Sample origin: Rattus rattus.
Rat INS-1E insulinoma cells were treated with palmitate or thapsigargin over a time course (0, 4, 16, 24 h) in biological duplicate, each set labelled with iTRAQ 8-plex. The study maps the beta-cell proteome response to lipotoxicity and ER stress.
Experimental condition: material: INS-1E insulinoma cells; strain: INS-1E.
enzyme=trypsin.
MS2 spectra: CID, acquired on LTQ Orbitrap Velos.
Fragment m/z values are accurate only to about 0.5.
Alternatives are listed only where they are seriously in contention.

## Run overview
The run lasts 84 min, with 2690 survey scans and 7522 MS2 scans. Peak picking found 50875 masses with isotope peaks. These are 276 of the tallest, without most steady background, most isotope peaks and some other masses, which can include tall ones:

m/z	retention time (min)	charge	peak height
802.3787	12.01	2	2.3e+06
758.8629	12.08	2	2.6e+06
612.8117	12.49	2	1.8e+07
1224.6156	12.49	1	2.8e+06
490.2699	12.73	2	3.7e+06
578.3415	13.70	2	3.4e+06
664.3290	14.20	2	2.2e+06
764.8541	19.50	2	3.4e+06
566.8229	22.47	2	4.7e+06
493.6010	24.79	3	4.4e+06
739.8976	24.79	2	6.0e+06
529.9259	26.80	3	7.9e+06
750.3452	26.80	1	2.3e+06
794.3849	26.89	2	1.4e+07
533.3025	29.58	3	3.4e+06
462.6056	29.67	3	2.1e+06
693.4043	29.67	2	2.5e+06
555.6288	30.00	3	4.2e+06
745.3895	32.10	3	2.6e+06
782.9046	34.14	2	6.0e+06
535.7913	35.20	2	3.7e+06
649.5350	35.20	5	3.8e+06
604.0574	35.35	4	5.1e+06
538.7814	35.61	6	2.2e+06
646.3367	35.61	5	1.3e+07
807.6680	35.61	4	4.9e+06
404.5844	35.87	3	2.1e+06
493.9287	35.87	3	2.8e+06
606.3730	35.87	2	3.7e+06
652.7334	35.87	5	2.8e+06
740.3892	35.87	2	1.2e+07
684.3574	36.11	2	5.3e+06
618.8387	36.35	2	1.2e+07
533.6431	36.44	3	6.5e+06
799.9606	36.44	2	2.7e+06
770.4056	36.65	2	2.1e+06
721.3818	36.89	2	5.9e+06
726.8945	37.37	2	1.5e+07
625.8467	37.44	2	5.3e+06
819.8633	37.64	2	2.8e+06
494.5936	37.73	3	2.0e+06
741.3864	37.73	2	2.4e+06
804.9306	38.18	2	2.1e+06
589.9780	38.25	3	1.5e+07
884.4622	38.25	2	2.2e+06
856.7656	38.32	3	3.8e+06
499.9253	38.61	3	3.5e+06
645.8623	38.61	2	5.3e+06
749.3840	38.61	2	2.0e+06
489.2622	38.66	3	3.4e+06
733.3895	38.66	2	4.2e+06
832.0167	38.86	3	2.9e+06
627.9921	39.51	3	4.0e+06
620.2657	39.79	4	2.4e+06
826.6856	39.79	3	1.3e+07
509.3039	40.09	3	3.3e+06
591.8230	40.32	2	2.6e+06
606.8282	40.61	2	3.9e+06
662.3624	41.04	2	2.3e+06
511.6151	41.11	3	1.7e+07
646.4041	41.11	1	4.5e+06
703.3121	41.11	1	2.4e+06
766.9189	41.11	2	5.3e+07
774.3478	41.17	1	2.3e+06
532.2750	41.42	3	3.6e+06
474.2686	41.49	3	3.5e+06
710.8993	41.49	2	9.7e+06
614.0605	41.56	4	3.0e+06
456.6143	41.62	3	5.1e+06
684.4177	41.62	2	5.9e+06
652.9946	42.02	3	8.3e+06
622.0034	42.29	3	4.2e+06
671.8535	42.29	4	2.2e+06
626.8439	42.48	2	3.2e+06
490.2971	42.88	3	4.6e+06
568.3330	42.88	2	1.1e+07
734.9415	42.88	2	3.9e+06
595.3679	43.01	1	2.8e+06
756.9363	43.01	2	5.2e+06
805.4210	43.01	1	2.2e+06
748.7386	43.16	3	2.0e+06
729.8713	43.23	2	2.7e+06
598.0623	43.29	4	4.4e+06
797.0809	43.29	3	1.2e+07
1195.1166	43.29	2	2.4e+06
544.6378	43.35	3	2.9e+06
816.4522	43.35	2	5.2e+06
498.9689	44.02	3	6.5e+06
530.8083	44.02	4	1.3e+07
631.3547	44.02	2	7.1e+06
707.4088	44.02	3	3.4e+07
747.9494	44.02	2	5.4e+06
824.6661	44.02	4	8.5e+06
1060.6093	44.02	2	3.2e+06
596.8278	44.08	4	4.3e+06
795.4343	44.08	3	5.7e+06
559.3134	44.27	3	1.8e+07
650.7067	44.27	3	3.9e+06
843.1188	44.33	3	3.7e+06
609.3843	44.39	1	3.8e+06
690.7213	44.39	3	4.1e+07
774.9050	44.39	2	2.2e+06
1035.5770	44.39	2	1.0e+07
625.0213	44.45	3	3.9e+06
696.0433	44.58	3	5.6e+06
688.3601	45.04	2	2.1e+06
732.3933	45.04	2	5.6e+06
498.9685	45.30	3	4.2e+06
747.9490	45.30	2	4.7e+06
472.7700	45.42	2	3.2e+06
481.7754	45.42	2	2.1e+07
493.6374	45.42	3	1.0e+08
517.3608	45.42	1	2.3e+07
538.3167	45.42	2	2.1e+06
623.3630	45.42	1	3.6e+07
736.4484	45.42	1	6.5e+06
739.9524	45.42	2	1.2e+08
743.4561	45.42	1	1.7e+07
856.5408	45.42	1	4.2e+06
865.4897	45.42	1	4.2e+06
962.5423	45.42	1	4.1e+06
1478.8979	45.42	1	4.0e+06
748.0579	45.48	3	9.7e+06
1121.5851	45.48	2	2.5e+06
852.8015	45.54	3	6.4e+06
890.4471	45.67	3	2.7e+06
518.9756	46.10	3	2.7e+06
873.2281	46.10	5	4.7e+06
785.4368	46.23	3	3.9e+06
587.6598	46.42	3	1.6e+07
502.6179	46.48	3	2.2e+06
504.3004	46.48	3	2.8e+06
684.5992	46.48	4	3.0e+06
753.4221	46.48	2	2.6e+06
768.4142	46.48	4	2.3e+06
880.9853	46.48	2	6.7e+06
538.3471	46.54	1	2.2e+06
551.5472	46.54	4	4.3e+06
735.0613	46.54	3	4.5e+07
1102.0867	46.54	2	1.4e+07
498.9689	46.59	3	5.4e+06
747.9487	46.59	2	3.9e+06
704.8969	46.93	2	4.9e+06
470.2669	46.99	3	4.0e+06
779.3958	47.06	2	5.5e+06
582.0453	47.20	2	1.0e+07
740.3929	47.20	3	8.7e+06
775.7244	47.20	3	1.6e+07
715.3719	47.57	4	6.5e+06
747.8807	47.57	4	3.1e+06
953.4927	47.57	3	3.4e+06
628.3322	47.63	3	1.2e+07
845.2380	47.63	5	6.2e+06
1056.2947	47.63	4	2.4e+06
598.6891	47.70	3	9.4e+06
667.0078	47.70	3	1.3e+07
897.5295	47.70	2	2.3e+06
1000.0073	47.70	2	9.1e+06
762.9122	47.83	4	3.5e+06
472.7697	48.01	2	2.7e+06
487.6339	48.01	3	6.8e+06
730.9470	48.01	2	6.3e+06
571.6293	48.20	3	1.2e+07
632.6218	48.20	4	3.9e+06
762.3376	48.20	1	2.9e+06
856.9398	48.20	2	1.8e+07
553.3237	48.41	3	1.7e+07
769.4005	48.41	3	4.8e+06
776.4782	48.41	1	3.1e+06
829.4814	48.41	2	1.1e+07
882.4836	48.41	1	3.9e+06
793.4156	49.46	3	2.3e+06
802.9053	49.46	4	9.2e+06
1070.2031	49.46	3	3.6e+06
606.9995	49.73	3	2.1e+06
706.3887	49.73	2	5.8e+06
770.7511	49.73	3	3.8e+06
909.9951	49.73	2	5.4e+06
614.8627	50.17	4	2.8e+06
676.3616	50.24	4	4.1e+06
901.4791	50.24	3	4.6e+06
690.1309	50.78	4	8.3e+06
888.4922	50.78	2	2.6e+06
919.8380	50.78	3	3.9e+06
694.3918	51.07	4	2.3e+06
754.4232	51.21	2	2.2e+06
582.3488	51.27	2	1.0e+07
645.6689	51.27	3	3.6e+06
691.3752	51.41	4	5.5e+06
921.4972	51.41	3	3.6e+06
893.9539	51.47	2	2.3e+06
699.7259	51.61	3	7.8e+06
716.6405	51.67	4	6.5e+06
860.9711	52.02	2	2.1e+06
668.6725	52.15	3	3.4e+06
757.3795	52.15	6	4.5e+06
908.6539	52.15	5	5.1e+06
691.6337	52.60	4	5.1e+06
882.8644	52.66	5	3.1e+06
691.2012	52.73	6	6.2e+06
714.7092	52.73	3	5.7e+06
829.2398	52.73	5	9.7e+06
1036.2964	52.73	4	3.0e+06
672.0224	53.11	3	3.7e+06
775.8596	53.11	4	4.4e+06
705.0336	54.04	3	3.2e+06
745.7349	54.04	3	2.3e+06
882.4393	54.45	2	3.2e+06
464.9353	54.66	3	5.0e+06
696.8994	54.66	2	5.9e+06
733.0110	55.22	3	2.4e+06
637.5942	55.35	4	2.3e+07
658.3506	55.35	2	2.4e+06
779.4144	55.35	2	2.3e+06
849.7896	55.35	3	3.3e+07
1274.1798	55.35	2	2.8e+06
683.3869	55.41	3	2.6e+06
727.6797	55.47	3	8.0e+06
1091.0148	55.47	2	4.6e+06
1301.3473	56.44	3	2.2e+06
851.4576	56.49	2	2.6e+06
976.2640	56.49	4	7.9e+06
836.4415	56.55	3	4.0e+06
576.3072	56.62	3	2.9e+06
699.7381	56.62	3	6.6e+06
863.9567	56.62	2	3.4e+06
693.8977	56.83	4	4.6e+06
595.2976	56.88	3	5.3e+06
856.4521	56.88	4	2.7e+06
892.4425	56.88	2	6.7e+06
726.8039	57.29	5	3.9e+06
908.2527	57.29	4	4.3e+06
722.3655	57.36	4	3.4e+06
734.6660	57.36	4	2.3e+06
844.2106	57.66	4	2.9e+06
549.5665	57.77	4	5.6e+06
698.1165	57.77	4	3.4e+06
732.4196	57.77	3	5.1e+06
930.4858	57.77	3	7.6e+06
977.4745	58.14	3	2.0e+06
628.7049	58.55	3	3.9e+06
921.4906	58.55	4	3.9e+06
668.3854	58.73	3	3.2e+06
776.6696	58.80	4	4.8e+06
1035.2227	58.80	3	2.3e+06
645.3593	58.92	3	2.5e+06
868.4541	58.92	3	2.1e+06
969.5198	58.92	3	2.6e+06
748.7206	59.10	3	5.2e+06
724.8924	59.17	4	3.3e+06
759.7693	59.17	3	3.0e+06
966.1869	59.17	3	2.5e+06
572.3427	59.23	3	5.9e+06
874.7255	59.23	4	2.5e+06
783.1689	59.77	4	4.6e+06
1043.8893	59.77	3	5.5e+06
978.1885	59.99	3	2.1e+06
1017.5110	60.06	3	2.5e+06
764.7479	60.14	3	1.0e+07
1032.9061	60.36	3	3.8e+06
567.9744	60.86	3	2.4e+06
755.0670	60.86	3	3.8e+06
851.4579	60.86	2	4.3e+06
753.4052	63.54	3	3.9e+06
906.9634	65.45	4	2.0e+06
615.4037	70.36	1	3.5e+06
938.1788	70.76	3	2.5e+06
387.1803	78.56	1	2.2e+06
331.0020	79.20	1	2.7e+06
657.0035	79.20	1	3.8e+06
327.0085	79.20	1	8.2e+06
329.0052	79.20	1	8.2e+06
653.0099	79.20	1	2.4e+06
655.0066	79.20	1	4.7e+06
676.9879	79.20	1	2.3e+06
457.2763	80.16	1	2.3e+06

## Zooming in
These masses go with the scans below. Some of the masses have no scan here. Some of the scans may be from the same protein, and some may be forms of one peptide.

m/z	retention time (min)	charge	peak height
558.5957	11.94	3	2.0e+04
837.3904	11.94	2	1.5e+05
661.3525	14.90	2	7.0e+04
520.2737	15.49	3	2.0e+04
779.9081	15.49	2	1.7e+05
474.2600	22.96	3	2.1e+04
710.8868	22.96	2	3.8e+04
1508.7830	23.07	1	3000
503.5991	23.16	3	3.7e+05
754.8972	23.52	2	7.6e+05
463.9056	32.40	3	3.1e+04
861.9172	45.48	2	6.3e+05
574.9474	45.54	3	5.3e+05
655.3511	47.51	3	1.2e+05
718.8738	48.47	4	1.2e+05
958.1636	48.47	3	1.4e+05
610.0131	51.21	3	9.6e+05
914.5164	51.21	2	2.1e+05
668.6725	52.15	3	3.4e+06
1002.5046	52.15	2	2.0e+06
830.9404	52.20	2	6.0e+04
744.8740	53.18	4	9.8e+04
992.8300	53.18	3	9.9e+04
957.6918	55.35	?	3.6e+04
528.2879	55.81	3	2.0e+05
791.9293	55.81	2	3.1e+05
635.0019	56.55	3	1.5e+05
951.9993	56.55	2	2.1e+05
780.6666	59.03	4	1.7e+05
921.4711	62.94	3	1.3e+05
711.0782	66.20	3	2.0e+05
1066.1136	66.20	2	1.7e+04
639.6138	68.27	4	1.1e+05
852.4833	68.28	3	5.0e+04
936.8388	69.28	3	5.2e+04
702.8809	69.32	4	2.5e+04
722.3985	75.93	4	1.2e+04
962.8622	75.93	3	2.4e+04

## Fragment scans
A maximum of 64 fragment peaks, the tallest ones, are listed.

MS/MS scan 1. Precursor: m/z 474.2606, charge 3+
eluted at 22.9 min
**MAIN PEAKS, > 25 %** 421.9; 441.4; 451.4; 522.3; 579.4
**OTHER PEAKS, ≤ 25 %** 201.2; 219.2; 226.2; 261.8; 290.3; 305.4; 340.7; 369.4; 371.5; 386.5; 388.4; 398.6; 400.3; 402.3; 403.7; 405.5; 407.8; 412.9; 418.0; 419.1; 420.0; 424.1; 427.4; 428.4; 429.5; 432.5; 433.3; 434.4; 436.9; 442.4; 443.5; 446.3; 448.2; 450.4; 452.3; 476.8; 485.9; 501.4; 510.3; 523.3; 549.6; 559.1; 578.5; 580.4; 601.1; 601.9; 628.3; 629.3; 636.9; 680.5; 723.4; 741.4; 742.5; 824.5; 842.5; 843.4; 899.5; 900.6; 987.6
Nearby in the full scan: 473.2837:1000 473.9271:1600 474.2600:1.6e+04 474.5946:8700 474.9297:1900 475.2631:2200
Best hit: [iTRAQ8plex]-FC[Carbamidomethyl]EASAK[iTRAQ8plex] (99%)
Matched peaks: [(340.7, "y4^2"), (441.4, "b5-H2O^2"), (451.4, "y1"), (485.9, "b6^2"), (522.3, "y2"), (523.3, "y2 iso1"), (680.5, "y4"), (723.4, "b3-H2O"), (741.4, "b3"), (742.5, "b3 iso1"), (899.5, "b5"), (900.6, "b5 iso1")]

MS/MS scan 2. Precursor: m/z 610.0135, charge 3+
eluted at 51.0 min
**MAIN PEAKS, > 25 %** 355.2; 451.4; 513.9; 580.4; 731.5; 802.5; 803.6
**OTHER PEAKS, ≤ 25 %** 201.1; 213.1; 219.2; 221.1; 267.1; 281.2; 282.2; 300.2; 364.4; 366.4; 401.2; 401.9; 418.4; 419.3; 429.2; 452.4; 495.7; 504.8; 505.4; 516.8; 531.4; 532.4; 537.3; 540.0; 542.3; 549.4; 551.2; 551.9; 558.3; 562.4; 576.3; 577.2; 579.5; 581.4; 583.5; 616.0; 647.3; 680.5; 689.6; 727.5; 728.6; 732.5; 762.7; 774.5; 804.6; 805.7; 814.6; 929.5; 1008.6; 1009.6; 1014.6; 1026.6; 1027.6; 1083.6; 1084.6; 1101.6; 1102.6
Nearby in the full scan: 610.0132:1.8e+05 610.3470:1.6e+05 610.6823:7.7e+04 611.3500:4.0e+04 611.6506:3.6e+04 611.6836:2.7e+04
Best hit: [iTRAQ8plex]-ILAEAPDSFEK[iTRAQ8plex] (99%)
Matched peaks: [(401.9, "b5^2"), (418.4, "b1"), (419.3, "b1 iso1"), (451.4, "y1"), (452.4, "y1 iso1"), (504.8, "y6-H2O^2"), (513.9, "y6^2"), (531.4, "b2"), (532.4, "b2 iso1"), (542.3, "b8-H2O^2"), (549.4, "y7^2"), (551.2, "b8^2"), (562.4, "y2-H2O"), (580.4, "y2"), (581.4, "y2 iso1"), (616.0, "b9-H2O^2"), (727.5, "y3"), (728.6, "y3 iso1"), (731.5, "b4"), (732.5, "b4 iso1"), (802.5, "b5"), (803.6, "b5 iso1"), (814.6, "y4"), (929.5, "y5"), (1008.6, "y6-H2O"), (1014.6, "b7"), (1026.6, "y6"), (1027.6, "y6 iso1"), (1083.6, "b8-H2O"), (1084.6, "b8-H2O iso1"), (1101.6, "b8"), (1102.6, "b8 iso1")]

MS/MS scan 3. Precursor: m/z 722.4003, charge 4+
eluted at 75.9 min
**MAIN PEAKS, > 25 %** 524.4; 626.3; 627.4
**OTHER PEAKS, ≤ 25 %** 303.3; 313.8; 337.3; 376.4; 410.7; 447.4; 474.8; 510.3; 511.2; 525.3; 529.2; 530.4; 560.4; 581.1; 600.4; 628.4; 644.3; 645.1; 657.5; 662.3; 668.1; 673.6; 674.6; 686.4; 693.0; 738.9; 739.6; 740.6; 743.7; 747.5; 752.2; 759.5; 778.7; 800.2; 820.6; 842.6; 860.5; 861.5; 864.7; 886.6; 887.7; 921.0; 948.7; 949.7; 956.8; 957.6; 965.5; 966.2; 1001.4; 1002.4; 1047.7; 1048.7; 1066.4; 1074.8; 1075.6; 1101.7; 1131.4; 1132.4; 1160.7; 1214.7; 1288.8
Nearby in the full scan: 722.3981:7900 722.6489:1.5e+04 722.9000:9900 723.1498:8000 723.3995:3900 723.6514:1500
Best hit: [iTRAQ8plex]-AALIM[Oxidation]QVLQLTADQIAM[Oxidation]LPPEQR (99%)
Matched peaks: [(303.3, "y2"), (376.4, "b1"), (447.4, "b2"), (474.8, "b6^2"), (524.4, "b7^2"), (529.2, "y4"), (530.4, "y4 iso1"), (560.4, "b3"), (581.1, "b8^2"), (626.3, "y5"), (627.4, "y5 iso1"), (645.1, "b9^2"), (657.5, "y11^2"), (673.6, "b4"), (674.6, "b4 iso1"), (693.0, "y12^2"), (739.6, "y6"), (740.6, "y6 iso1"), (743.7, "y13^2"), (752.2, "b11^2"), (800.2, "y14^2"), (820.6, "b5"), (886.6, "y7"), (887.7, "y7 iso1"), (948.7, "b6"), (949.7, "b6 iso1"), (957.6, "y8"), (1001.4, "b16^2"), (1047.7, "b7"), (1048.7, "b7 iso1"), (1074.8, "b17^2"), (1131.4, "b18^2"), (1160.7, "b8"), (1288.8, "b9")]

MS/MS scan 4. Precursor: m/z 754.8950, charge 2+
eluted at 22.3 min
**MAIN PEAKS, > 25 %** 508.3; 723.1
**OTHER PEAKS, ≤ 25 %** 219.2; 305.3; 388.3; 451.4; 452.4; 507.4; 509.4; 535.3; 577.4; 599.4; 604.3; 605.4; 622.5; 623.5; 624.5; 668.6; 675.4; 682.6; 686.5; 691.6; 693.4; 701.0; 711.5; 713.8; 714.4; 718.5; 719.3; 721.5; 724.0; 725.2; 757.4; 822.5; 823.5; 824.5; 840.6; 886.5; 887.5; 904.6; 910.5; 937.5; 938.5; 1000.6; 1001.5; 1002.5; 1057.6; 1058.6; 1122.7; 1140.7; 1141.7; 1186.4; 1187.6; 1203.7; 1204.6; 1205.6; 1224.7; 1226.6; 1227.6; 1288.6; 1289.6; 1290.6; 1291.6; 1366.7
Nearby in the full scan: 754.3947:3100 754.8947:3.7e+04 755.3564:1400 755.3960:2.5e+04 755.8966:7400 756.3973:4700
Best hit: [iTRAQ8plex]-M[Oxidation]FSAEN[Deamidated]GK[iTRAQ8plex] (98%)
Matched peaks: [(451.4, "y1"), (452.4, "b1"), (508.3, "y2"), (509.4, "y2 iso1"), (599.4, "b2"), (623.5, "y3"), (624.5, "y3 iso1"), (686.5, "b3"), (757.4, "b4"), (823.5, "y5"), (824.5, "y5 iso1"), (886.5, "b5"), (887.5, "b5 iso1"), (910.5, "y6"), (1001.5, "b6"), (1002.5, "b6 iso1"), (1057.6, "y7"), (1058.6, "b7")]

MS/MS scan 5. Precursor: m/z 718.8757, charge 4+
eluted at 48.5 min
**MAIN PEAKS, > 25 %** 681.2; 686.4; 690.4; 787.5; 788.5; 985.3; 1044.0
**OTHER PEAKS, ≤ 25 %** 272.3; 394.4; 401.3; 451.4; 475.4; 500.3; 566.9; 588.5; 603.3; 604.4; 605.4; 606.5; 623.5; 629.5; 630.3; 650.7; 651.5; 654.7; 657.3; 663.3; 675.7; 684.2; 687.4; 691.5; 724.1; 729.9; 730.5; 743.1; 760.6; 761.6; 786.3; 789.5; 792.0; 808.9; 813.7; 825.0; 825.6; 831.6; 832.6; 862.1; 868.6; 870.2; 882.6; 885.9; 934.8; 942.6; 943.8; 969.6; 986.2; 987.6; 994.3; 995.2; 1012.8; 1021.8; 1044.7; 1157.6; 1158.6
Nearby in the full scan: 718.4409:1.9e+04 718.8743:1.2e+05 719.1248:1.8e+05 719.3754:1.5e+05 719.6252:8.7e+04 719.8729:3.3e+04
Best hit: [iTRAQ8plex]-GLLGDAPNDPRGGTLM[Oxidation]TVTGEVEPR (99%)
Matched peaks: [(272.3, "y2"), (394.4, "y7^2"), (401.3, "y3"), (475.4, "b2"), (500.3, "y4"), (588.5, "b3"), (629.5, "y5"), (630.3, "y5 iso1"), (686.4, "y6"), (687.4, "y6 iso1"), (760.6, "b5"), (761.6, "b5 iso1"), (787.5, "y7"), (788.5, "y7 iso1"), (831.6, "b6"), (832.6, "b6 iso1"), (868.6, "y8-H2O"), (870.2, "b15^2"), (943.8, "b16^2"), (969.6, "y9-H2O"), (985.3, "b17-H2O^2"), (987.6, "y9"), (994.3, "b17^2"), (1021.8, "y19^2"), (1044.0, "b18^2"), (1157.6, "b9"), (1158.6, "b9 iso1")]

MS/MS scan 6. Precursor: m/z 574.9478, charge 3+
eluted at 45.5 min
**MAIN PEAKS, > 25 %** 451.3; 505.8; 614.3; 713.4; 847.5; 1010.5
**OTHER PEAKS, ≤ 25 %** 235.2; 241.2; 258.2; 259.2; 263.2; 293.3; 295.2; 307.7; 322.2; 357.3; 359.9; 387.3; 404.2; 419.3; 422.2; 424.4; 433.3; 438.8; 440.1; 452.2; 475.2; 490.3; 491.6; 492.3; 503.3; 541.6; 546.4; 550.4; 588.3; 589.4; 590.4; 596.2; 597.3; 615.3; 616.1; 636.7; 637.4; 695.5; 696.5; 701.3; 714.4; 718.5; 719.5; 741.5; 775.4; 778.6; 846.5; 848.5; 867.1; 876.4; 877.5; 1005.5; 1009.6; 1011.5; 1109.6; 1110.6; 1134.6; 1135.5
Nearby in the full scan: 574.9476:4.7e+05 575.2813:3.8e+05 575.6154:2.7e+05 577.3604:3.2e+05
Best hit: [iTRAQ8plex]-NAVEEYVYEM[Oxidation]R (99%)
Matched peaks: [(322.2, "y2"), (357.3, "y5^2"), (419.3, "b1"), (424.4, "b5^2"), (438.8, "y6^2"), (451.3, "y3"), (452.2, "y3 iso1"), (490.3, "b2"), (503.3, "y7^2"), (505.8, "b6^2"), (589.4, "b3"), (590.4, "b3 iso1"), (596.2, "y4-H2O"), (597.3, "y4-H2O iso1"), (614.3, "y4"), (615.3, "y4 iso1"), (713.4, "y5"), (714.4, "y5 iso1"), (718.5, "b4"), (719.5, "b4 iso1"), (847.5, "b5"), (848.5, "b5 iso1"), (876.4, "y6"), (877.5, "y6 iso1"), (1005.5, "y7"), (1010.5, "b6"), (1011.5, "b6 iso1"), (1109.6, "b7"), (1110.6, "b7 iso1"), (1134.6, "y8"), (1135.5, "y8 iso1")]

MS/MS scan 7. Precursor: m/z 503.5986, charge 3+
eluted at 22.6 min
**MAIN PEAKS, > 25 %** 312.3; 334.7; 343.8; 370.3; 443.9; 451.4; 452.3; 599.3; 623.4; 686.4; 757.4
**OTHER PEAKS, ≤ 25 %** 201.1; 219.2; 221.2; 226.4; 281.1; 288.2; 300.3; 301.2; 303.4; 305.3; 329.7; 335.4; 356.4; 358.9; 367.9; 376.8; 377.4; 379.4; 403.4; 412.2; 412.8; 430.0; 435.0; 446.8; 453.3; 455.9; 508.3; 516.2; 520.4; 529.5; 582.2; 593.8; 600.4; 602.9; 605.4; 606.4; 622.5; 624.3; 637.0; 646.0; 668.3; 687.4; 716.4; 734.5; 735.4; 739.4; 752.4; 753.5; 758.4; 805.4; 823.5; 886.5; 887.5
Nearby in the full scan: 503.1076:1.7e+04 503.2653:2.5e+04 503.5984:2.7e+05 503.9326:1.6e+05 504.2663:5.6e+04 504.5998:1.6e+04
The same neutral mass as scan 4, at another charge and at about the same time. Recurring here: scan 4's b2, b3, b4, b5, y1, y2, y3 and y5.
Best hit: [iTRAQ8plex]-M[Oxidation]FSAEN[Deamidated]GK[iTRAQ8plex] (99%)
Matched peaks: [(312.3, "y3^2"), (343.8, "b3^2"), (367.9, "y4-H2O^2"), (370.3, "b4-H2O^2"), (376.8, "y4^2"), (379.4, "b4^2"), (403.4, "y5-H2O^2"), (412.2, "y5^2"), (443.9, "b5^2"), (451.4, "y1"), (452.3, "b1"), (453.3, "b1 iso1"), (455.9, "y6^2"), (508.3, "y2"), (529.5, "y7^2"), (599.3, "b2"), (600.4, "b2 iso1"), (605.4, "y3-H2O"), (623.4, "y3"), (624.3, "y3 iso1"), (668.3, "b3-H2O"), (686.4, "b3"), (687.4, "b3 iso1"), (734.5, "y4-H2O"), (739.4, "b4-H2O"), (752.4, "y4"), (753.5, "y4 iso1"), (757.4, "b4"), (758.4, "b4 iso1"), (805.4, "y5-H2O"), (823.5, "y5"), (886.5, "b5"), (887.5, "b5 iso1")]

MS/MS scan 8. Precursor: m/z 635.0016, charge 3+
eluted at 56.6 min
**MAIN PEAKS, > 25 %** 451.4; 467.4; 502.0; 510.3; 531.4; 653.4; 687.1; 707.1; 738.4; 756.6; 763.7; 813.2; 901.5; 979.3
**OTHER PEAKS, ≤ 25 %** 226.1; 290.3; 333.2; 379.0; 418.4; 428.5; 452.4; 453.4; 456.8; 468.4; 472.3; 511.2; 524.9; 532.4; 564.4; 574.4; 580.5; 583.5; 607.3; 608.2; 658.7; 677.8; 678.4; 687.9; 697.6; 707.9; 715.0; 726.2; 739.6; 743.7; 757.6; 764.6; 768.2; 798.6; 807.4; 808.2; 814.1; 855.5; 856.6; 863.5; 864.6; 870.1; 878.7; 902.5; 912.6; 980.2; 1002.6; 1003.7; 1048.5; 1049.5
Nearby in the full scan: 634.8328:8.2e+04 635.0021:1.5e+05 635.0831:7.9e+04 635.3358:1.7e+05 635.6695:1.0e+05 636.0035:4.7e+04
Best hit: [iTRAQ8plex]-LLPQVM[Oxidation]YLDGYDR (99%)
Matched peaks: [(290.3, "y2"), (418.4, "b1"), (428.5, "b5^2"), (451.4, "y7^2"), (453.4, "y3"), (502.0, "b6^2"), (510.3, "y4"), (511.2, "y4 iso1"), (524.9, "y8^2"), (531.4, "b2"), (532.4, "b2 iso1"), (574.4, "y9^2 or b7-H2O^2"), (583.5, "b7^2"), (607.3, "y5-H2O"), (677.8, "y11-H2O^2"), (687.1, "y11^2"), (697.6, "b9^2"), (726.2, "b10^2"), (738.4, "y6"), (743.7, "y12^2"), (756.6, "b4"), (757.6, "b4 iso1"), (798.6, "b11-H2O^2"), (807.4, "b11^2"), (855.5, "b5"), (856.6, "b5 iso1"), (901.5, "y7"), (902.5, "y7 iso1"), (1002.6, "b6"), (1003.7, "b6 iso1"), (1048.5, "y8"), (1049.5, "y8 iso1")]

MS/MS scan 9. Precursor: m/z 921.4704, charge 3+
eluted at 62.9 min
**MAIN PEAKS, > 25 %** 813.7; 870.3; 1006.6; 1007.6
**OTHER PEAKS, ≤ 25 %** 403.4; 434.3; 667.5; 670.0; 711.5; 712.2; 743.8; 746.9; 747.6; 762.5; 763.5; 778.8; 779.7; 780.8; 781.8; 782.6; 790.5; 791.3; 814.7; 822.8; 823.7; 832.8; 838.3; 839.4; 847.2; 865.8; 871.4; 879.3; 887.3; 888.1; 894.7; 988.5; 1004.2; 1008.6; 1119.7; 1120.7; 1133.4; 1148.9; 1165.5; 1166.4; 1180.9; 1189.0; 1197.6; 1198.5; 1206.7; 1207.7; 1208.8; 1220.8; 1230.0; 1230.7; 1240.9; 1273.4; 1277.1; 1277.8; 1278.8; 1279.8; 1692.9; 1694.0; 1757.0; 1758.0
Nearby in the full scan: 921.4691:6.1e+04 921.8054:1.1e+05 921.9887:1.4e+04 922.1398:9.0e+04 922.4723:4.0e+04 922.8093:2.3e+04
Best hit: [iTRAQ8plex]-EYLERELTM[Oxidation]ASLPFPFDVER (99%)
Matched peaks: [(403.4, "y3"), (434.3, "b1"), (670.0, "b8^2"), (762.5, "y6"), (778.8, "b10^2"), (813.7, "b11-H2O^2"), (822.8, "b11^2"), (870.3, "b12-H2O^2"), (879.3, "b12^2"), (1006.6, "y8"), (1007.6, "y8 iso1"), (1119.7, "y9"), (1120.7, "y9 iso1"), (1165.5, "y19^2"), (1180.9, "b17^2"), (1206.7, "y10"), (1207.7, "y10 iso1"), (1220.8, "b7-NH3"), (1230.0, "b18^2"), (1277.8, "y11"), (1278.8, "y11 iso1"), (1757.0, "b12"), (1758.0, "b12 iso1")]

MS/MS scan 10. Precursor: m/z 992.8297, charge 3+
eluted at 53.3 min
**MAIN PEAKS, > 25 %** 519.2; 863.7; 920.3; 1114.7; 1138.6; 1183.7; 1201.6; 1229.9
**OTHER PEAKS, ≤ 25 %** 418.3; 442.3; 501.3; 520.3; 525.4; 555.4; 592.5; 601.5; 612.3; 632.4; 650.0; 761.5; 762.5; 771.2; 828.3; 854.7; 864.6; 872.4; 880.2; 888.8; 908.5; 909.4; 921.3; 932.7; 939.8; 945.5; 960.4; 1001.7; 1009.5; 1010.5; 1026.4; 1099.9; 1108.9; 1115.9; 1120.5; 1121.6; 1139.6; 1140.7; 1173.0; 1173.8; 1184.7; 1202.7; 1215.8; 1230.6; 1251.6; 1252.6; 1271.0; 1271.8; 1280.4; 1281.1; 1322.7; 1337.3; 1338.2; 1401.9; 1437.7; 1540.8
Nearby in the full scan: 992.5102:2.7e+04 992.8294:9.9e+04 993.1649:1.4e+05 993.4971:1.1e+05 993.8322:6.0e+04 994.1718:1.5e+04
Best hit: [iTRAQ8plex]-HISTEEISPLENAIETM[Oxidation]ELTNER (99%)
Matched peaks: [(418.3, "y3"), (442.3, "b1"), (519.2, "y4"), (520.3, "y4 iso1"), (555.4, "b2"), (601.5, "b8^2"), (632.4, "y5"), (650.0, "b9^2"), (761.5, "y6"), (762.5, "y6 iso1"), (771.2, "b11^2"), (828.3, "b12^2"), (863.7, "b13^2"), (872.4, "b5"), (888.8, "y15^2"), (908.5, "y7"), (909.4, "y7 iso1"), (920.3, "b14^2"), (1001.7, "b6"), (1009.5, "y8"), (1010.5, "y8 iso1"), (1114.7, "b7"), (1115.9, "b7 iso1"), (1120.5, "y9-H2O"), (1121.6, "y9-H2O iso1"), (1138.6, "y9"), (1139.6, "y9 iso1"), (1173.0, "b18^2"), (1183.7, "b8-H2O"), (1184.7, "b8-H2O iso1"), (1201.6, "b8"), (1202.7, "b8 iso1"), (1229.9, "b19^2"), (1251.6, "y10"), (1252.6, "y10 iso1"), (1280.4, "b20^2"), (1322.7, "y11"), (1337.3, "b21^2"), (1401.9, "b22^2"), (1540.8, "b11")]

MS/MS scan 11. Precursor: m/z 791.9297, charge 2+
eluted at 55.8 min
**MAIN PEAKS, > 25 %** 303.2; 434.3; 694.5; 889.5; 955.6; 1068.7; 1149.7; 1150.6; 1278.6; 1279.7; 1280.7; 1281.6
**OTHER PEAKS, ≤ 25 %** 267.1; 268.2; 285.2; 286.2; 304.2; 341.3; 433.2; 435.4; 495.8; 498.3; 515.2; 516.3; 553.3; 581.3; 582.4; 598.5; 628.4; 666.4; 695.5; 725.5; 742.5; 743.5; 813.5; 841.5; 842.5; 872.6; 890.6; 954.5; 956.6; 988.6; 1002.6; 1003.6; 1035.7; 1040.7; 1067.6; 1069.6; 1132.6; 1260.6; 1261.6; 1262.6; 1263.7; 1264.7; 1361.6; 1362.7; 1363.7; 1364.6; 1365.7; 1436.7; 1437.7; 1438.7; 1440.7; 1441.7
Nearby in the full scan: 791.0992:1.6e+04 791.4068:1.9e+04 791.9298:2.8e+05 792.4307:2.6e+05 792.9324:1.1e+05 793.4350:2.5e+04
Best hit: [iTRAQ8plex]-EFLFNLPDQR (99%)
Matched peaks: [(285.2, "y2-H2O"), (286.2, "y2-NH3"), (303.2, "y2"), (434.3, "b1"), (435.4, "b1 iso1"), (498.3, "y4-NH3"), (515.2, "y4"), (516.3, "y4 iso1"), (553.3, "a2"), (581.3, "b2"), (582.4, "b2 iso1"), (628.4, "y5"), (666.4, "a3"), (694.5, "b3"), (695.5, "b3 iso1"), (725.5, "y6-NH3"), (742.5, "y6"), (743.5, "y6 iso1"), (813.5, "a4"), (841.5, "b4"), (842.5, "b4 iso1"), (889.5, "y7"), (890.6, "y7 iso1"), (955.6, "b5"), (956.6, "b5 iso1"), (1002.6, "y8"), (1003.6, "y8 iso1"), (1040.7, "a6"), (1068.7, "b6"), (1069.6, "b6 iso1"), (1132.6, "y9-NH3"), (1149.7, "y9"), (1150.6, "y9 iso1"), (1263.7, "b8-NH3"), (1264.7, "b8-NH3 iso1"), (1280.7, "b8"), (1281.6, "b8 iso1")]

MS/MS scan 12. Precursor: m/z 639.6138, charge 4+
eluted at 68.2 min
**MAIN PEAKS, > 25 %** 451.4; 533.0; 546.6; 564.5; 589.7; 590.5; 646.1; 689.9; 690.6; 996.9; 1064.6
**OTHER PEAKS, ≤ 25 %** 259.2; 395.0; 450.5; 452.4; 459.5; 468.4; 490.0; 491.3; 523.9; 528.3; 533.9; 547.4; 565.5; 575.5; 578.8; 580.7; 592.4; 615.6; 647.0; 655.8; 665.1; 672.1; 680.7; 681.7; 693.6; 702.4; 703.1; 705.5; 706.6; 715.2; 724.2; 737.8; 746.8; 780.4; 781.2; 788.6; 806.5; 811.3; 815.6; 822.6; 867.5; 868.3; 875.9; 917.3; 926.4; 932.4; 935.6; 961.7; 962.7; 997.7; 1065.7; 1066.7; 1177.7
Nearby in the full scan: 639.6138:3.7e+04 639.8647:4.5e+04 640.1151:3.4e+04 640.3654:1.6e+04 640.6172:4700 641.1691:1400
Best hit: [iTRAQ8plex]-ADTLTEEILSSIREELK[iTRAQ8plex] (99%)
Matched peaks: [(451.4, "y1"), (452.4, "y1 iso1"), (490.0, "y5^2"), (491.3, "b2"), (533.0, "b7^2"), (546.6, "y6^2 or y2-H2O"), (564.5, "y2"), (565.5, "y2 iso1"), (589.7, "b8^2"), (592.4, "b3"), (646.1, "b9^2"), (680.7, "b10-H2O^2"), (693.6, "y3"), (705.5, "b4"), (706.6, "b4 iso1"), (724.2, "b11-H2O^2"), (746.8, "y10^2"), (788.6, "b5-H2O"), (806.5, "b5"), (811.3, "y11^2"), (822.6, "y4"), (867.5, "b13^2"), (926.4, "y13^2"), (932.4, "b14^2"), (935.6, "b6"), (961.7, "y5-NH3"), (962.7, "y5-NH3 iso1"), (996.9, "b15^2"), (1064.6, "b7"), (1065.7, "b7 iso1"), (1177.7, "b8")]

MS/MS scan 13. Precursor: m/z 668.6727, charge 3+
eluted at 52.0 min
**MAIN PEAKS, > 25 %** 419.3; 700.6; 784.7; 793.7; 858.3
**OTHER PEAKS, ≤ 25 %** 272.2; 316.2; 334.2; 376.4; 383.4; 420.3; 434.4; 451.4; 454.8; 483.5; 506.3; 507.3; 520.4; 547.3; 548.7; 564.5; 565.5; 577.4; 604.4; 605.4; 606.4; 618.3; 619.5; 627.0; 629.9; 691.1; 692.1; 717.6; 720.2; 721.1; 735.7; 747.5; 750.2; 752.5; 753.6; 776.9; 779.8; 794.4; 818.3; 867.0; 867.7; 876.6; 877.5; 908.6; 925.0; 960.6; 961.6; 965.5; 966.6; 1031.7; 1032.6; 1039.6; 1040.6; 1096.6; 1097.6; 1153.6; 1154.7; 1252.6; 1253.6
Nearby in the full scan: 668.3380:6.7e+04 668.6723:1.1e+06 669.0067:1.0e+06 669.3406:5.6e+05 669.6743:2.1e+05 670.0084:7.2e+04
Best hit: [iTRAQ8plex]-EIAEEYGGVM[Oxidation]VSFPR (99%)
Matched peaks: [(272.2, "y2"), (419.3, "y3"), (420.3, "y3 iso1"), (434.4, "b1"), (506.3, "y4"), (507.3, "y4 iso1"), (547.3, "b2"), (577.4, "b8^2"), (605.4, "y5"), (606.4, "y5 iso1"), (627.0, "b9^2"), (700.6, "b10^2"), (747.5, "b4"), (750.2, "b11^2"), (752.5, "y6"), (753.6, "y6 iso1"), (784.7, "b12-H2O^2"), (793.7, "b12^2"), (858.3, "b13-H2O^2"), (867.0, "b13^2"), (876.6, "b5"), (877.5, "b5 iso1"), (908.6, "y8"), (965.5, "y9"), (966.6, "y9 iso1"), (1039.6, "b6"), (1040.6, "b6 iso1"), (1096.6, "b7"), (1153.6, "b8"), (1154.7, "b8 iso1"), (1252.6, "b9"), (1253.6, "b9 iso1")]

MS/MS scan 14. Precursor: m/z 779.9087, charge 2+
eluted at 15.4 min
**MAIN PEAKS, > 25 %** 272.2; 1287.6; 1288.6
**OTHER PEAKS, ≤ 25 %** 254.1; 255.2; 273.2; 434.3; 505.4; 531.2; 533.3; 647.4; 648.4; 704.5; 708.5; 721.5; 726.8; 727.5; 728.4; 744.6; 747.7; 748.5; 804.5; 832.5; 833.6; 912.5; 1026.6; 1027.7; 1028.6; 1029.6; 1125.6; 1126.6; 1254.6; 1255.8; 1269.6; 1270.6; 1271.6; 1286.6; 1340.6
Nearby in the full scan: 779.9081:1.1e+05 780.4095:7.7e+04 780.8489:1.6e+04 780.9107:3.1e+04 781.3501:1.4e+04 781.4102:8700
Best hit: [iTRAQ8plex]-EVNGQPVGSDPR (99%)
Matched peaks: [(272.2, "y2"), (434.3, "b1"), (505.4, "a2"), (531.2, "y5"), (533.3, "b2"), (647.4, "b3"), (648.4, "b3 iso1"), (704.5, "b4"), (727.5, "y7"), (728.4, "y7 iso1"), (832.5, "b5"), (833.6, "b5 iso1"), (1026.6, "y10"), (1027.7, "y10 iso1"), (1028.6, "b7"), (1029.6, "b7 iso1"), (1125.6, "y11"), (1126.6, "y11 iso1"), (1269.6, "b10-H2O"), (1270.6, "b10-NH3"), (1271.6, "b10-NH3 iso1"), (1287.6, "b10"), (1288.6, "b10 iso1")]

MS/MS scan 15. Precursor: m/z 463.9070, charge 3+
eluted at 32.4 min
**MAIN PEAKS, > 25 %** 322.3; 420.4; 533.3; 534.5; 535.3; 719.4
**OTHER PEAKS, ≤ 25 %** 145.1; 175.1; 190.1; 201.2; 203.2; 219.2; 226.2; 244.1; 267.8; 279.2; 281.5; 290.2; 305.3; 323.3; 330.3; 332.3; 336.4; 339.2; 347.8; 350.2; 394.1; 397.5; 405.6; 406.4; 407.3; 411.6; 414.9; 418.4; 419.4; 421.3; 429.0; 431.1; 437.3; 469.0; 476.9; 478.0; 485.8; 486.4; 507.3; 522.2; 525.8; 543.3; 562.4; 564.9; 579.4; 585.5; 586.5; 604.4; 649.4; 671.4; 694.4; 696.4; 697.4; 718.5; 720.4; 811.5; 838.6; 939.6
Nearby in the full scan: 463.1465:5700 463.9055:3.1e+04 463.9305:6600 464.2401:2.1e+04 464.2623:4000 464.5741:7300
Best hit: [iTRAQ8plex]-DIADHPDFR (99%)
Matched peaks: [(175.1, "y1"), (305.3, "y2-NH3"), (322.3, "y2"), (336.4, "y5^2"), (420.4, "b1"), (421.3, "b1 iso1"), (429.0, "b5^2"), (437.3, "y3"), (485.8, "y8^2"), (525.8, "b7-H2O^2"), (533.3, "b2"), (534.5, "b7^2 or y4"), (604.4, "b3"), (671.4, "y5"), (719.4, "b4"), (720.4, "b4 iso1")]

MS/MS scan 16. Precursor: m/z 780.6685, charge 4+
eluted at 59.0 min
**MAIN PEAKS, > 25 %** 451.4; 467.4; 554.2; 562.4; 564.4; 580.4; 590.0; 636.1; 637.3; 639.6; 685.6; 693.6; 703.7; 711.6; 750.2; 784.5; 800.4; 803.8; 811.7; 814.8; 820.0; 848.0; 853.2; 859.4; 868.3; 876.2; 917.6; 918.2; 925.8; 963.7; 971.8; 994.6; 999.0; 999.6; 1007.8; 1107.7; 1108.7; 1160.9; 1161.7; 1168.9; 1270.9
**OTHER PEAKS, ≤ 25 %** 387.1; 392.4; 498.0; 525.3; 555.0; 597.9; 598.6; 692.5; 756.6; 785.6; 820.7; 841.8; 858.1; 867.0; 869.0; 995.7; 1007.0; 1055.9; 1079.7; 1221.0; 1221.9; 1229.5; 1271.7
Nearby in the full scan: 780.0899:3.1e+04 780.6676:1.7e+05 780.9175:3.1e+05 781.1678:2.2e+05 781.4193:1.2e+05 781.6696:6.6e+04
Best hit: unidentified

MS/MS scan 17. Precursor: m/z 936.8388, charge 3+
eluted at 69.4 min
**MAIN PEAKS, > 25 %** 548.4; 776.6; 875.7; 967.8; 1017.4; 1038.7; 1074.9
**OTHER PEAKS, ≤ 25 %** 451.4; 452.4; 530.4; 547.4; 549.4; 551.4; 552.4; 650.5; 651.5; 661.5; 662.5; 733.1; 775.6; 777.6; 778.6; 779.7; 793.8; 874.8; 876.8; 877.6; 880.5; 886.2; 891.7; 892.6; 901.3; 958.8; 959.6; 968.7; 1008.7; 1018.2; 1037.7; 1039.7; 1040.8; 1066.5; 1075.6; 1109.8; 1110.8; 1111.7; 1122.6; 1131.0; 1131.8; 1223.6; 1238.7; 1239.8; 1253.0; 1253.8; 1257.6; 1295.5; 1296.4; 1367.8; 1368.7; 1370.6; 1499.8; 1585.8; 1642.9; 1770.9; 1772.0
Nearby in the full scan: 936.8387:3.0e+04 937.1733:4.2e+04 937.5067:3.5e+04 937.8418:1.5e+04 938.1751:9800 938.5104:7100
Best hit: [iTRAQ8plex]-FVVQLFAEEW[Dioxidation]GQYVDLPK[iTRAQ8plex] (90%)
Matched peaks: [(451.4, "y1"), (452.4, "b1"), (530.4, "y2-H2O"), (548.4, "y2"), (549.4, "y2 iso1"), (551.4, "b2"), (552.4, "b2 iso1"), (650.5, "b3"), (651.5, "b3 iso1"), (661.5, "y3"), (662.5, "y3 iso1"), (776.6, "y4"), (777.6, "y4 iso1"), (778.6, "b4"), (779.7, "b4 iso1"), (875.7, "y5"), (876.8, "y5 iso1"), (886.2, "y12^2 or b12^2"), (891.7, "b5"), (892.6, "b5 iso1"), (967.8, "b13^2"), (1017.4, "b14^2"), (1038.7, "y6 or b6"), (1074.9, "b15^2"), (1109.8, "b7"), (1110.8, "b7 iso1"), (1131.0, "b16^2"), (1223.6, "y8"), (1238.7, "b8"), (1239.8, "b8 iso1"), (1367.8, "b9"), (1368.7, "b9 iso1"), (1585.8, "b10"), (1642.9, "b11")]

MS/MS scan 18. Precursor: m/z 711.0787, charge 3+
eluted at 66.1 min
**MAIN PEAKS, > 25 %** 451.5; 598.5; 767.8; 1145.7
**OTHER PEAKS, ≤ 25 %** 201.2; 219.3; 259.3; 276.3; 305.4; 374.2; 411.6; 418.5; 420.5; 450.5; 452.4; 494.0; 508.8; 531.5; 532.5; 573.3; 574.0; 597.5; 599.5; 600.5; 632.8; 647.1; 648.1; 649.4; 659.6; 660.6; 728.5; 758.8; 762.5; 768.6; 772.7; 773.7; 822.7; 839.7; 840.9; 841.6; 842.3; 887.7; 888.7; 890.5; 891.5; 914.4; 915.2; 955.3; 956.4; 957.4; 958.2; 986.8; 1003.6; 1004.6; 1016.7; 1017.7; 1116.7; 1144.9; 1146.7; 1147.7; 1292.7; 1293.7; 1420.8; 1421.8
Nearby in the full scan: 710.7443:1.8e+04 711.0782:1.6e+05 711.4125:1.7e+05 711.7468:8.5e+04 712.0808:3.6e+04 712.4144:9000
Best hit: [iTRAQ8plex]-LLQLDEEFQLFK[iTRAQ8plex] (99%)
Matched peaks: [(418.5, "b1"), (451.5, "y1"), (452.4, "y1 iso1"), (494.0, "y5^2"), (531.5, "b2"), (532.5, "b2 iso1"), (598.5, "y2"), (599.5, "y2 iso1"), (647.1, "b8^2"), (659.6, "b3"), (660.6, "b3 iso1"), (767.8, "b10^2"), (772.7, "b4"), (773.7, "b4 iso1"), (822.7, "y4-NH3"), (839.7, "y4"), (840.9, "y4 iso1"), (887.7, "b5"), (888.7, "b5 iso1"), (986.8, "y5"), (1016.7, "b6"), (1017.7, "b6 iso1"), (1145.7, "b7"), (1146.7, "b7 iso1"), (1420.8, "b9"), (1421.8, "b9 iso1")]

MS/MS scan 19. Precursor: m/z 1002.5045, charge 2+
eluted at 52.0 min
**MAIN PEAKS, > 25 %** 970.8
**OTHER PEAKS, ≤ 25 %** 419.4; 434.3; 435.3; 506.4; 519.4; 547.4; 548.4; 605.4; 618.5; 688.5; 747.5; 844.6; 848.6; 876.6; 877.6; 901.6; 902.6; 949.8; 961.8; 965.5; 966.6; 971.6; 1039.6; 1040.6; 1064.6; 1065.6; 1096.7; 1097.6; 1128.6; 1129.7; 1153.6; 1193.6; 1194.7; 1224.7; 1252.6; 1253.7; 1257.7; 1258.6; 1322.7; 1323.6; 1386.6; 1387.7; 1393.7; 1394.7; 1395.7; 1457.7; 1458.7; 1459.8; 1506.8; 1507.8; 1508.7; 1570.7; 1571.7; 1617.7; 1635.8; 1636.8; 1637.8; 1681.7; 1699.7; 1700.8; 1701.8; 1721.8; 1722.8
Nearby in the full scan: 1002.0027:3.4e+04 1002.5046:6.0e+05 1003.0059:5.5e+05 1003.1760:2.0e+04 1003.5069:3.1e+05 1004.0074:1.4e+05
Same neutral mass as scan 13, at another charge and at about the same time. Shared peaks include scan 13's b5, b6, b7, b8, b9, y4, y5 and y9.
Best hit: [iTRAQ8plex]-EIAEEYGGVM[Oxidation]VSFPR (99%)
Matched peaks: [(434.3, "b1"), (435.3, "b1 iso1"), (506.4, "y4"), (519.4, "a2"), (547.4, "b2"), (548.4, "b2 iso1"), (605.4, "y5"), (618.5, "b3"), (747.5, "b4"), (876.6, "b5"), (877.6, "b5 iso1"), (965.5, "y9"), (966.6, "y9 iso1"), (1039.6, "b6"), (1040.6, "b6 iso1"), (1096.7, "b7"), (1097.6, "b7 iso1"), (1128.6, "y10"), (1129.7, "y10 iso1"), (1153.6, "b8"), (1252.6, "b9"), (1253.7, "b9 iso1"), (1257.7, "y11"), (1258.6, "y11 iso1"), (1386.6, "y12"), (1387.7, "y12 iso1"), (1457.7, "y13"), (1458.7, "y13 iso1"), (1570.7, "y14"), (1571.7, "y14 iso1")]

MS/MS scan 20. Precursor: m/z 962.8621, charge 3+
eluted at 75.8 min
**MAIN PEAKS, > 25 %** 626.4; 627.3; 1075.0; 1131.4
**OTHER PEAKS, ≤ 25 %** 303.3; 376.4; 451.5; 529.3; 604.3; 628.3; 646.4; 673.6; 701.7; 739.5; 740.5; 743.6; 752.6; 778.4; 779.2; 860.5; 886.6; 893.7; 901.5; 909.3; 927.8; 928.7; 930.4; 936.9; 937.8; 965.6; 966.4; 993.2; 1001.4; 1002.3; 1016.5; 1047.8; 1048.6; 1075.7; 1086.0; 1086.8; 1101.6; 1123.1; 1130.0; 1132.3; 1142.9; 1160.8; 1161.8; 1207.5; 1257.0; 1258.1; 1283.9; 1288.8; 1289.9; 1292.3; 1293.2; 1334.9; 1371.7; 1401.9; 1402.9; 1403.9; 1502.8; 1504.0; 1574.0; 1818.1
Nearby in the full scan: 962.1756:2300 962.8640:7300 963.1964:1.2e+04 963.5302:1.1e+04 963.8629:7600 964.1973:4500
The same neutral mass as scan 3, in a different charge state and at about the same time. Recurring here: scan 3's b16^2, b17^2, b18^2, y2, y4, y5, y6 and y7.
Best hit: [iTRAQ8plex]-AALIM[Oxidation]QVLQLTADQIAM[Oxidation]LPPEQR (99%)
Matched peaks: [(303.3, "y2"), (376.4, "b1"), (529.3, "y4"), (626.4, "y5"), (627.3, "y5 iso1"), (673.6, "b4"), (739.5, "y6"), (740.5, "y6 iso1"), (886.6, "y7"), (909.3, "b14^2"), (965.6, "b15^2"), (1001.4, "b16^2"), (1047.8, "b7"), (1048.6, "b7 iso1"), (1075.0, "b17^2"), (1131.4, "b18^2"), (1160.8, "b8"), (1161.8, "b8 iso1"), (1283.9, "b21-H2O^2"), (1288.8, "b9"), (1289.9, "b9 iso1"), (1401.9, "b10"), (1574.0, "b12")]

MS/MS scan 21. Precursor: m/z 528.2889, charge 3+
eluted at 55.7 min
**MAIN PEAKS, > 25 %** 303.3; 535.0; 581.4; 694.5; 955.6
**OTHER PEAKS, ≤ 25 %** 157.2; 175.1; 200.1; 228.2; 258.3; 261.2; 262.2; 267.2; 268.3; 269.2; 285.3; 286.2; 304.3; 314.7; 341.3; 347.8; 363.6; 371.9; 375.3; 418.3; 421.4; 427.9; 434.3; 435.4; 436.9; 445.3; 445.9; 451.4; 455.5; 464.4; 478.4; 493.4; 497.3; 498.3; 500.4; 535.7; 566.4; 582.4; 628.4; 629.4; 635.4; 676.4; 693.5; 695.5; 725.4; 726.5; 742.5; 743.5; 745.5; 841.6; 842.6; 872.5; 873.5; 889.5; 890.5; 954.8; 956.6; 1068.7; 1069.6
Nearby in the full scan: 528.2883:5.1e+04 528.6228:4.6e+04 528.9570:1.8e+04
Same neutral mass as scan 11, in a different charge state and at about the same time. Recurring here: scan 11's b3, b4, b5, b6, y2, y5, y6 and y7.
Best hit: [iTRAQ8plex]-EFLFNLPDQR (99%)
Matched peaks: [(157.2, "y1-H2O"), (175.1, "y1"), (258.3, "y4^2"), (285.3, "y2-H2O"), (286.2, "y2-NH3"), (303.3, "y2"), (314.7, "y5^2"), (347.8, "b3^2"), (371.9, "y6^2"), (418.3, "y3"), (421.4, "b4^2"), (434.3, "b1"), (435.4, "b1 iso1"), (445.3, "y7^2"), (478.4, "b5^2"), (497.3, "y4-H2O"), (498.3, "y4-NH3"), (535.0, "b6^2"), (566.4, "y9-H2O^2"), (581.4, "b2"), (582.4, "b2 iso1"), (628.4, "y5"), (629.4, "y5 iso1"), (676.4, "b3-H2O"), (694.5, "b3"), (695.5, "b3 iso1"), (725.4, "y6-NH3"), (742.5, "y6"), (743.5, "y6 iso1"), (841.6, "b4"), (842.6, "b4 iso1"), (872.5, "y7-NH3"), (873.5, "y7-NH3 iso1"), (889.5, "y7"), (890.5, "y7 iso1"), (955.6, "b5"), (956.6, "b5 iso1"), (1068.7, "b6"), (1069.6, "b6 iso1")]

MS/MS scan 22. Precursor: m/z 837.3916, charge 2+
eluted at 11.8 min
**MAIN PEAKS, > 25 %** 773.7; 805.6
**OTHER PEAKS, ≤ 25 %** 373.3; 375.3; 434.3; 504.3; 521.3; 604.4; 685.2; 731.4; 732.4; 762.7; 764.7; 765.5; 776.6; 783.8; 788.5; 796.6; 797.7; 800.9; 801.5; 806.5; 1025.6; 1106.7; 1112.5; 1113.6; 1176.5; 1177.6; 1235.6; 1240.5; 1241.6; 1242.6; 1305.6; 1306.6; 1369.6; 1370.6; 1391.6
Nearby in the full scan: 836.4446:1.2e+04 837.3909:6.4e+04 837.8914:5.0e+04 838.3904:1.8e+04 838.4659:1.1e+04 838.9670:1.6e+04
Best hit: [iTRAQ8plex]-ESM[Oxidation]QM[Oxidation]QVEAER (90%)
Matched peaks: [(375.3, "y3"), (434.3, "b1"), (796.6, "b4"), (797.7, "b4 iso1")]

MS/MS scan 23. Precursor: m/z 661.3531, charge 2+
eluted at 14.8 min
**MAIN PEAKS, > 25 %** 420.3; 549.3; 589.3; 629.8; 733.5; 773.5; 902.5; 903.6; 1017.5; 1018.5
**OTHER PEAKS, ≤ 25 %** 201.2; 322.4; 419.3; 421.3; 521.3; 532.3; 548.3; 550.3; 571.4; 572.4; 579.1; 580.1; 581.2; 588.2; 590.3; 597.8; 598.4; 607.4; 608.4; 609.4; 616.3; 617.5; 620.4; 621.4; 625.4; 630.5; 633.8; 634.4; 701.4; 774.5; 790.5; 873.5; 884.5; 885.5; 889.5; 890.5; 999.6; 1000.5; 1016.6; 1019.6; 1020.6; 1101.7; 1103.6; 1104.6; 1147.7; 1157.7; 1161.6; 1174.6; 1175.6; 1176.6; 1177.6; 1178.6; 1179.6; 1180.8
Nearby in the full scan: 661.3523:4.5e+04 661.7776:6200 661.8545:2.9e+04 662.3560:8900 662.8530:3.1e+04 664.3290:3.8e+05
Best hit: [iTRAQ8plex]-DELAGTQQR (98%)
Matched peaks: [(420.3, "b1"), (421.3, "b1 iso1"), (521.3, "a2"), (532.3, "y4"), (549.3, "b2"), (550.3, "b2 iso1"), (571.4, "y5-H2O"), (572.4, "y5-NH3"), (589.3, "y5"), (590.3, "y5 iso1"), (634.4, "a3"), (733.5, "b4"), (773.5, "y7"), (774.5, "y7 iso1"), (790.5, "b5"), (873.5, "b6-H2O"), (884.5, "y8-H2O"), (902.5, "y8"), (903.6, "y8 iso1"), (1147.7, "b8")]

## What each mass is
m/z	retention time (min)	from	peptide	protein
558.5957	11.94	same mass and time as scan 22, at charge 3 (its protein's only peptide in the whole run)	[iTRAQ8plex]-ESM[Oxidation]QM[Oxidation]QVEAER	Stoml2 (rests on one peptide)
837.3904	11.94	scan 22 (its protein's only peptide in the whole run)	[iTRAQ8plex]-ESM[Oxidation]QM[Oxidation]QVEAER	Stoml2 (rests on one peptide)
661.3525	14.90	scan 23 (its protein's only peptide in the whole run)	[iTRAQ8plex]-DELAGTQQR	Klc4 (rests on one peptide)
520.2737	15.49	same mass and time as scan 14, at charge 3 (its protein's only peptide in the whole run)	[iTRAQ8plex]-EVNGQPVGSDPR	Mpp2 (rests on one peptide)
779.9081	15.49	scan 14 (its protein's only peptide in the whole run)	[iTRAQ8plex]-EVNGQPVGSDPR	Mpp2 (rests on one peptide)
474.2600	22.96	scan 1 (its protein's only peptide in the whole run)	[iTRAQ8plex]-FC[Carbamidomethyl]EASAK[iTRAQ8plex]	Rab12 (rests on one peptide)
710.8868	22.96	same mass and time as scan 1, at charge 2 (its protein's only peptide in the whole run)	[iTRAQ8plex]-FC[Carbamidomethyl]EASAK[iTRAQ8plex]	Rab12 (rests on one peptide)
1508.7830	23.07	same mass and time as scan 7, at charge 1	[iTRAQ8plex]-M[Oxidation]FSAEN[Deamidated]GK[iTRAQ8plex]	Taldo1
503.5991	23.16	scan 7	[iTRAQ8plex]-M[Oxidation]FSAEN[Deamidated]GK[iTRAQ8plex]	Taldo1
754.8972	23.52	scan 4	[iTRAQ8plex]-M[Oxidation]FSAEN[Deamidated]GK[iTRAQ8plex]	Taldo1
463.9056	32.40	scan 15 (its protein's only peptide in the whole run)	[iTRAQ8plex]-DIADHPDFR	Ube2o (rests on one peptide)
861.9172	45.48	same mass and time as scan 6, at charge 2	[iTRAQ8plex]-NAVEEYVYEM[Oxidation]R	Hspa4
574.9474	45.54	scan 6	[iTRAQ8plex]-NAVEEYVYEM[Oxidation]R	Hspa4
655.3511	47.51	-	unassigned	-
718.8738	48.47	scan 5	[iTRAQ8plex]-GLLGDAPNDPRGGTLM[Oxidation]TVTGEVEPR	Cstf2
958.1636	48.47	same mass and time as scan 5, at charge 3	[iTRAQ8plex]-GLLGDAPNDPRGGTLM[Oxidation]TVTGEVEPR	Cstf2
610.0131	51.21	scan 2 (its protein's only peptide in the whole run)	[iTRAQ8plex]-ILAEAPDSFEK[iTRAQ8plex]	Nup88 (rests on one peptide)
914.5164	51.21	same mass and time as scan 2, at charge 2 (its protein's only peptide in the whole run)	[iTRAQ8plex]-ILAEAPDSFEK[iTRAQ8plex]	Nup88 (rests on one peptide)
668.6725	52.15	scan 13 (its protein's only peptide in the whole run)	[iTRAQ8plex]-EIAEEYGGVM[Oxidation]VSFPR	Hdlbp (rests on one peptide)
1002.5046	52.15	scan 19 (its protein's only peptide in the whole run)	[iTRAQ8plex]-EIAEEYGGVM[Oxidation]VSFPR	Hdlbp (rests on one peptide)
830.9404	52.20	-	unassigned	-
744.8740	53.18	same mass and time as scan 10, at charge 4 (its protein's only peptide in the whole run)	[iTRAQ8plex]-HISTEEISPLENAIETM[Oxidation]ELTNER	Dock5 (rests on one peptide)
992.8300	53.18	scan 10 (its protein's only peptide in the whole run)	[iTRAQ8plex]-HISTEEISPLENAIETM[Oxidation]ELTNER	Dock5 (rests on one peptide)
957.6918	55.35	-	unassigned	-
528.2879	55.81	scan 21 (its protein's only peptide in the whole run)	[iTRAQ8plex]-EFLFNLPDQR	a variant or close relative of Atad2 (rests on one peptide)
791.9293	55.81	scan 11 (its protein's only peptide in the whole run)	[iTRAQ8plex]-EFLFNLPDQR	a variant or close relative of Atad2 (rests on one peptide)
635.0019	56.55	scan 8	[iTRAQ8plex]-LLPQVM[Oxidation]YLDGYDR	Anp32a
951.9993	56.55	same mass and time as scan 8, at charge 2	[iTRAQ8plex]-LLPQVM[Oxidation]YLDGYDR	Anp32a
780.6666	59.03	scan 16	unassigned	-
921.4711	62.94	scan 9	[iTRAQ8plex]-EYLERELTM[Oxidation]ASLPFPFDVER	Xrn2
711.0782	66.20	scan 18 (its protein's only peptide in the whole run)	[iTRAQ8plex]-LLQLDEEFQLFK[iTRAQ8plex]	Ftsj1 (rests on one peptide)
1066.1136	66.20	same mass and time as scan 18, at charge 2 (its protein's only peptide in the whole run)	[iTRAQ8plex]-LLQLDEEFQLFK[iTRAQ8plex]	Ftsj1 (rests on one peptide)
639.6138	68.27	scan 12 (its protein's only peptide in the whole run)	[iTRAQ8plex]-ADTLTEEILSSIREELK[iTRAQ8plex]	Crybg3 (rests on one peptide)
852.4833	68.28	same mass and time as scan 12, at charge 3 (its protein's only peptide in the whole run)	[iTRAQ8plex]-ADTLTEEILSSIREELK[iTRAQ8plex]	Crybg3 (rests on one peptide)
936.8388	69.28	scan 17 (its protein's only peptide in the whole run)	[iTRAQ8plex]-FVVQLFAEEW[Dioxidation]GQYVDLPK[iTRAQ8plex]	Isoc1 (rests on one peptide)
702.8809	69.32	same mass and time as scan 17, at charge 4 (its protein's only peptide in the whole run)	[iTRAQ8plex]-FVVQLFAEEW[Dioxidation]GQYVDLPK[iTRAQ8plex]	Isoc1 (rests on one peptide)
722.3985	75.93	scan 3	[iTRAQ8plex]-AALIM[Oxidation]QVLQLTADQIAM[Oxidation]LPPEQR	Cstf2
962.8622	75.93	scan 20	[iTRAQ8plex]-AALIM[Oxidation]QVLQLTADQIAM[Oxidation]LPPEQR	Cstf2

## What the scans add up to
- Scans 3, 5 and 20: 2 peptides of Cleavage stimulation factor subunit 2 (Cstf2, A0A8J8XR33, Rattus norvegicus). These scans cover residues 369-393 and 585-607 of its 624 residues.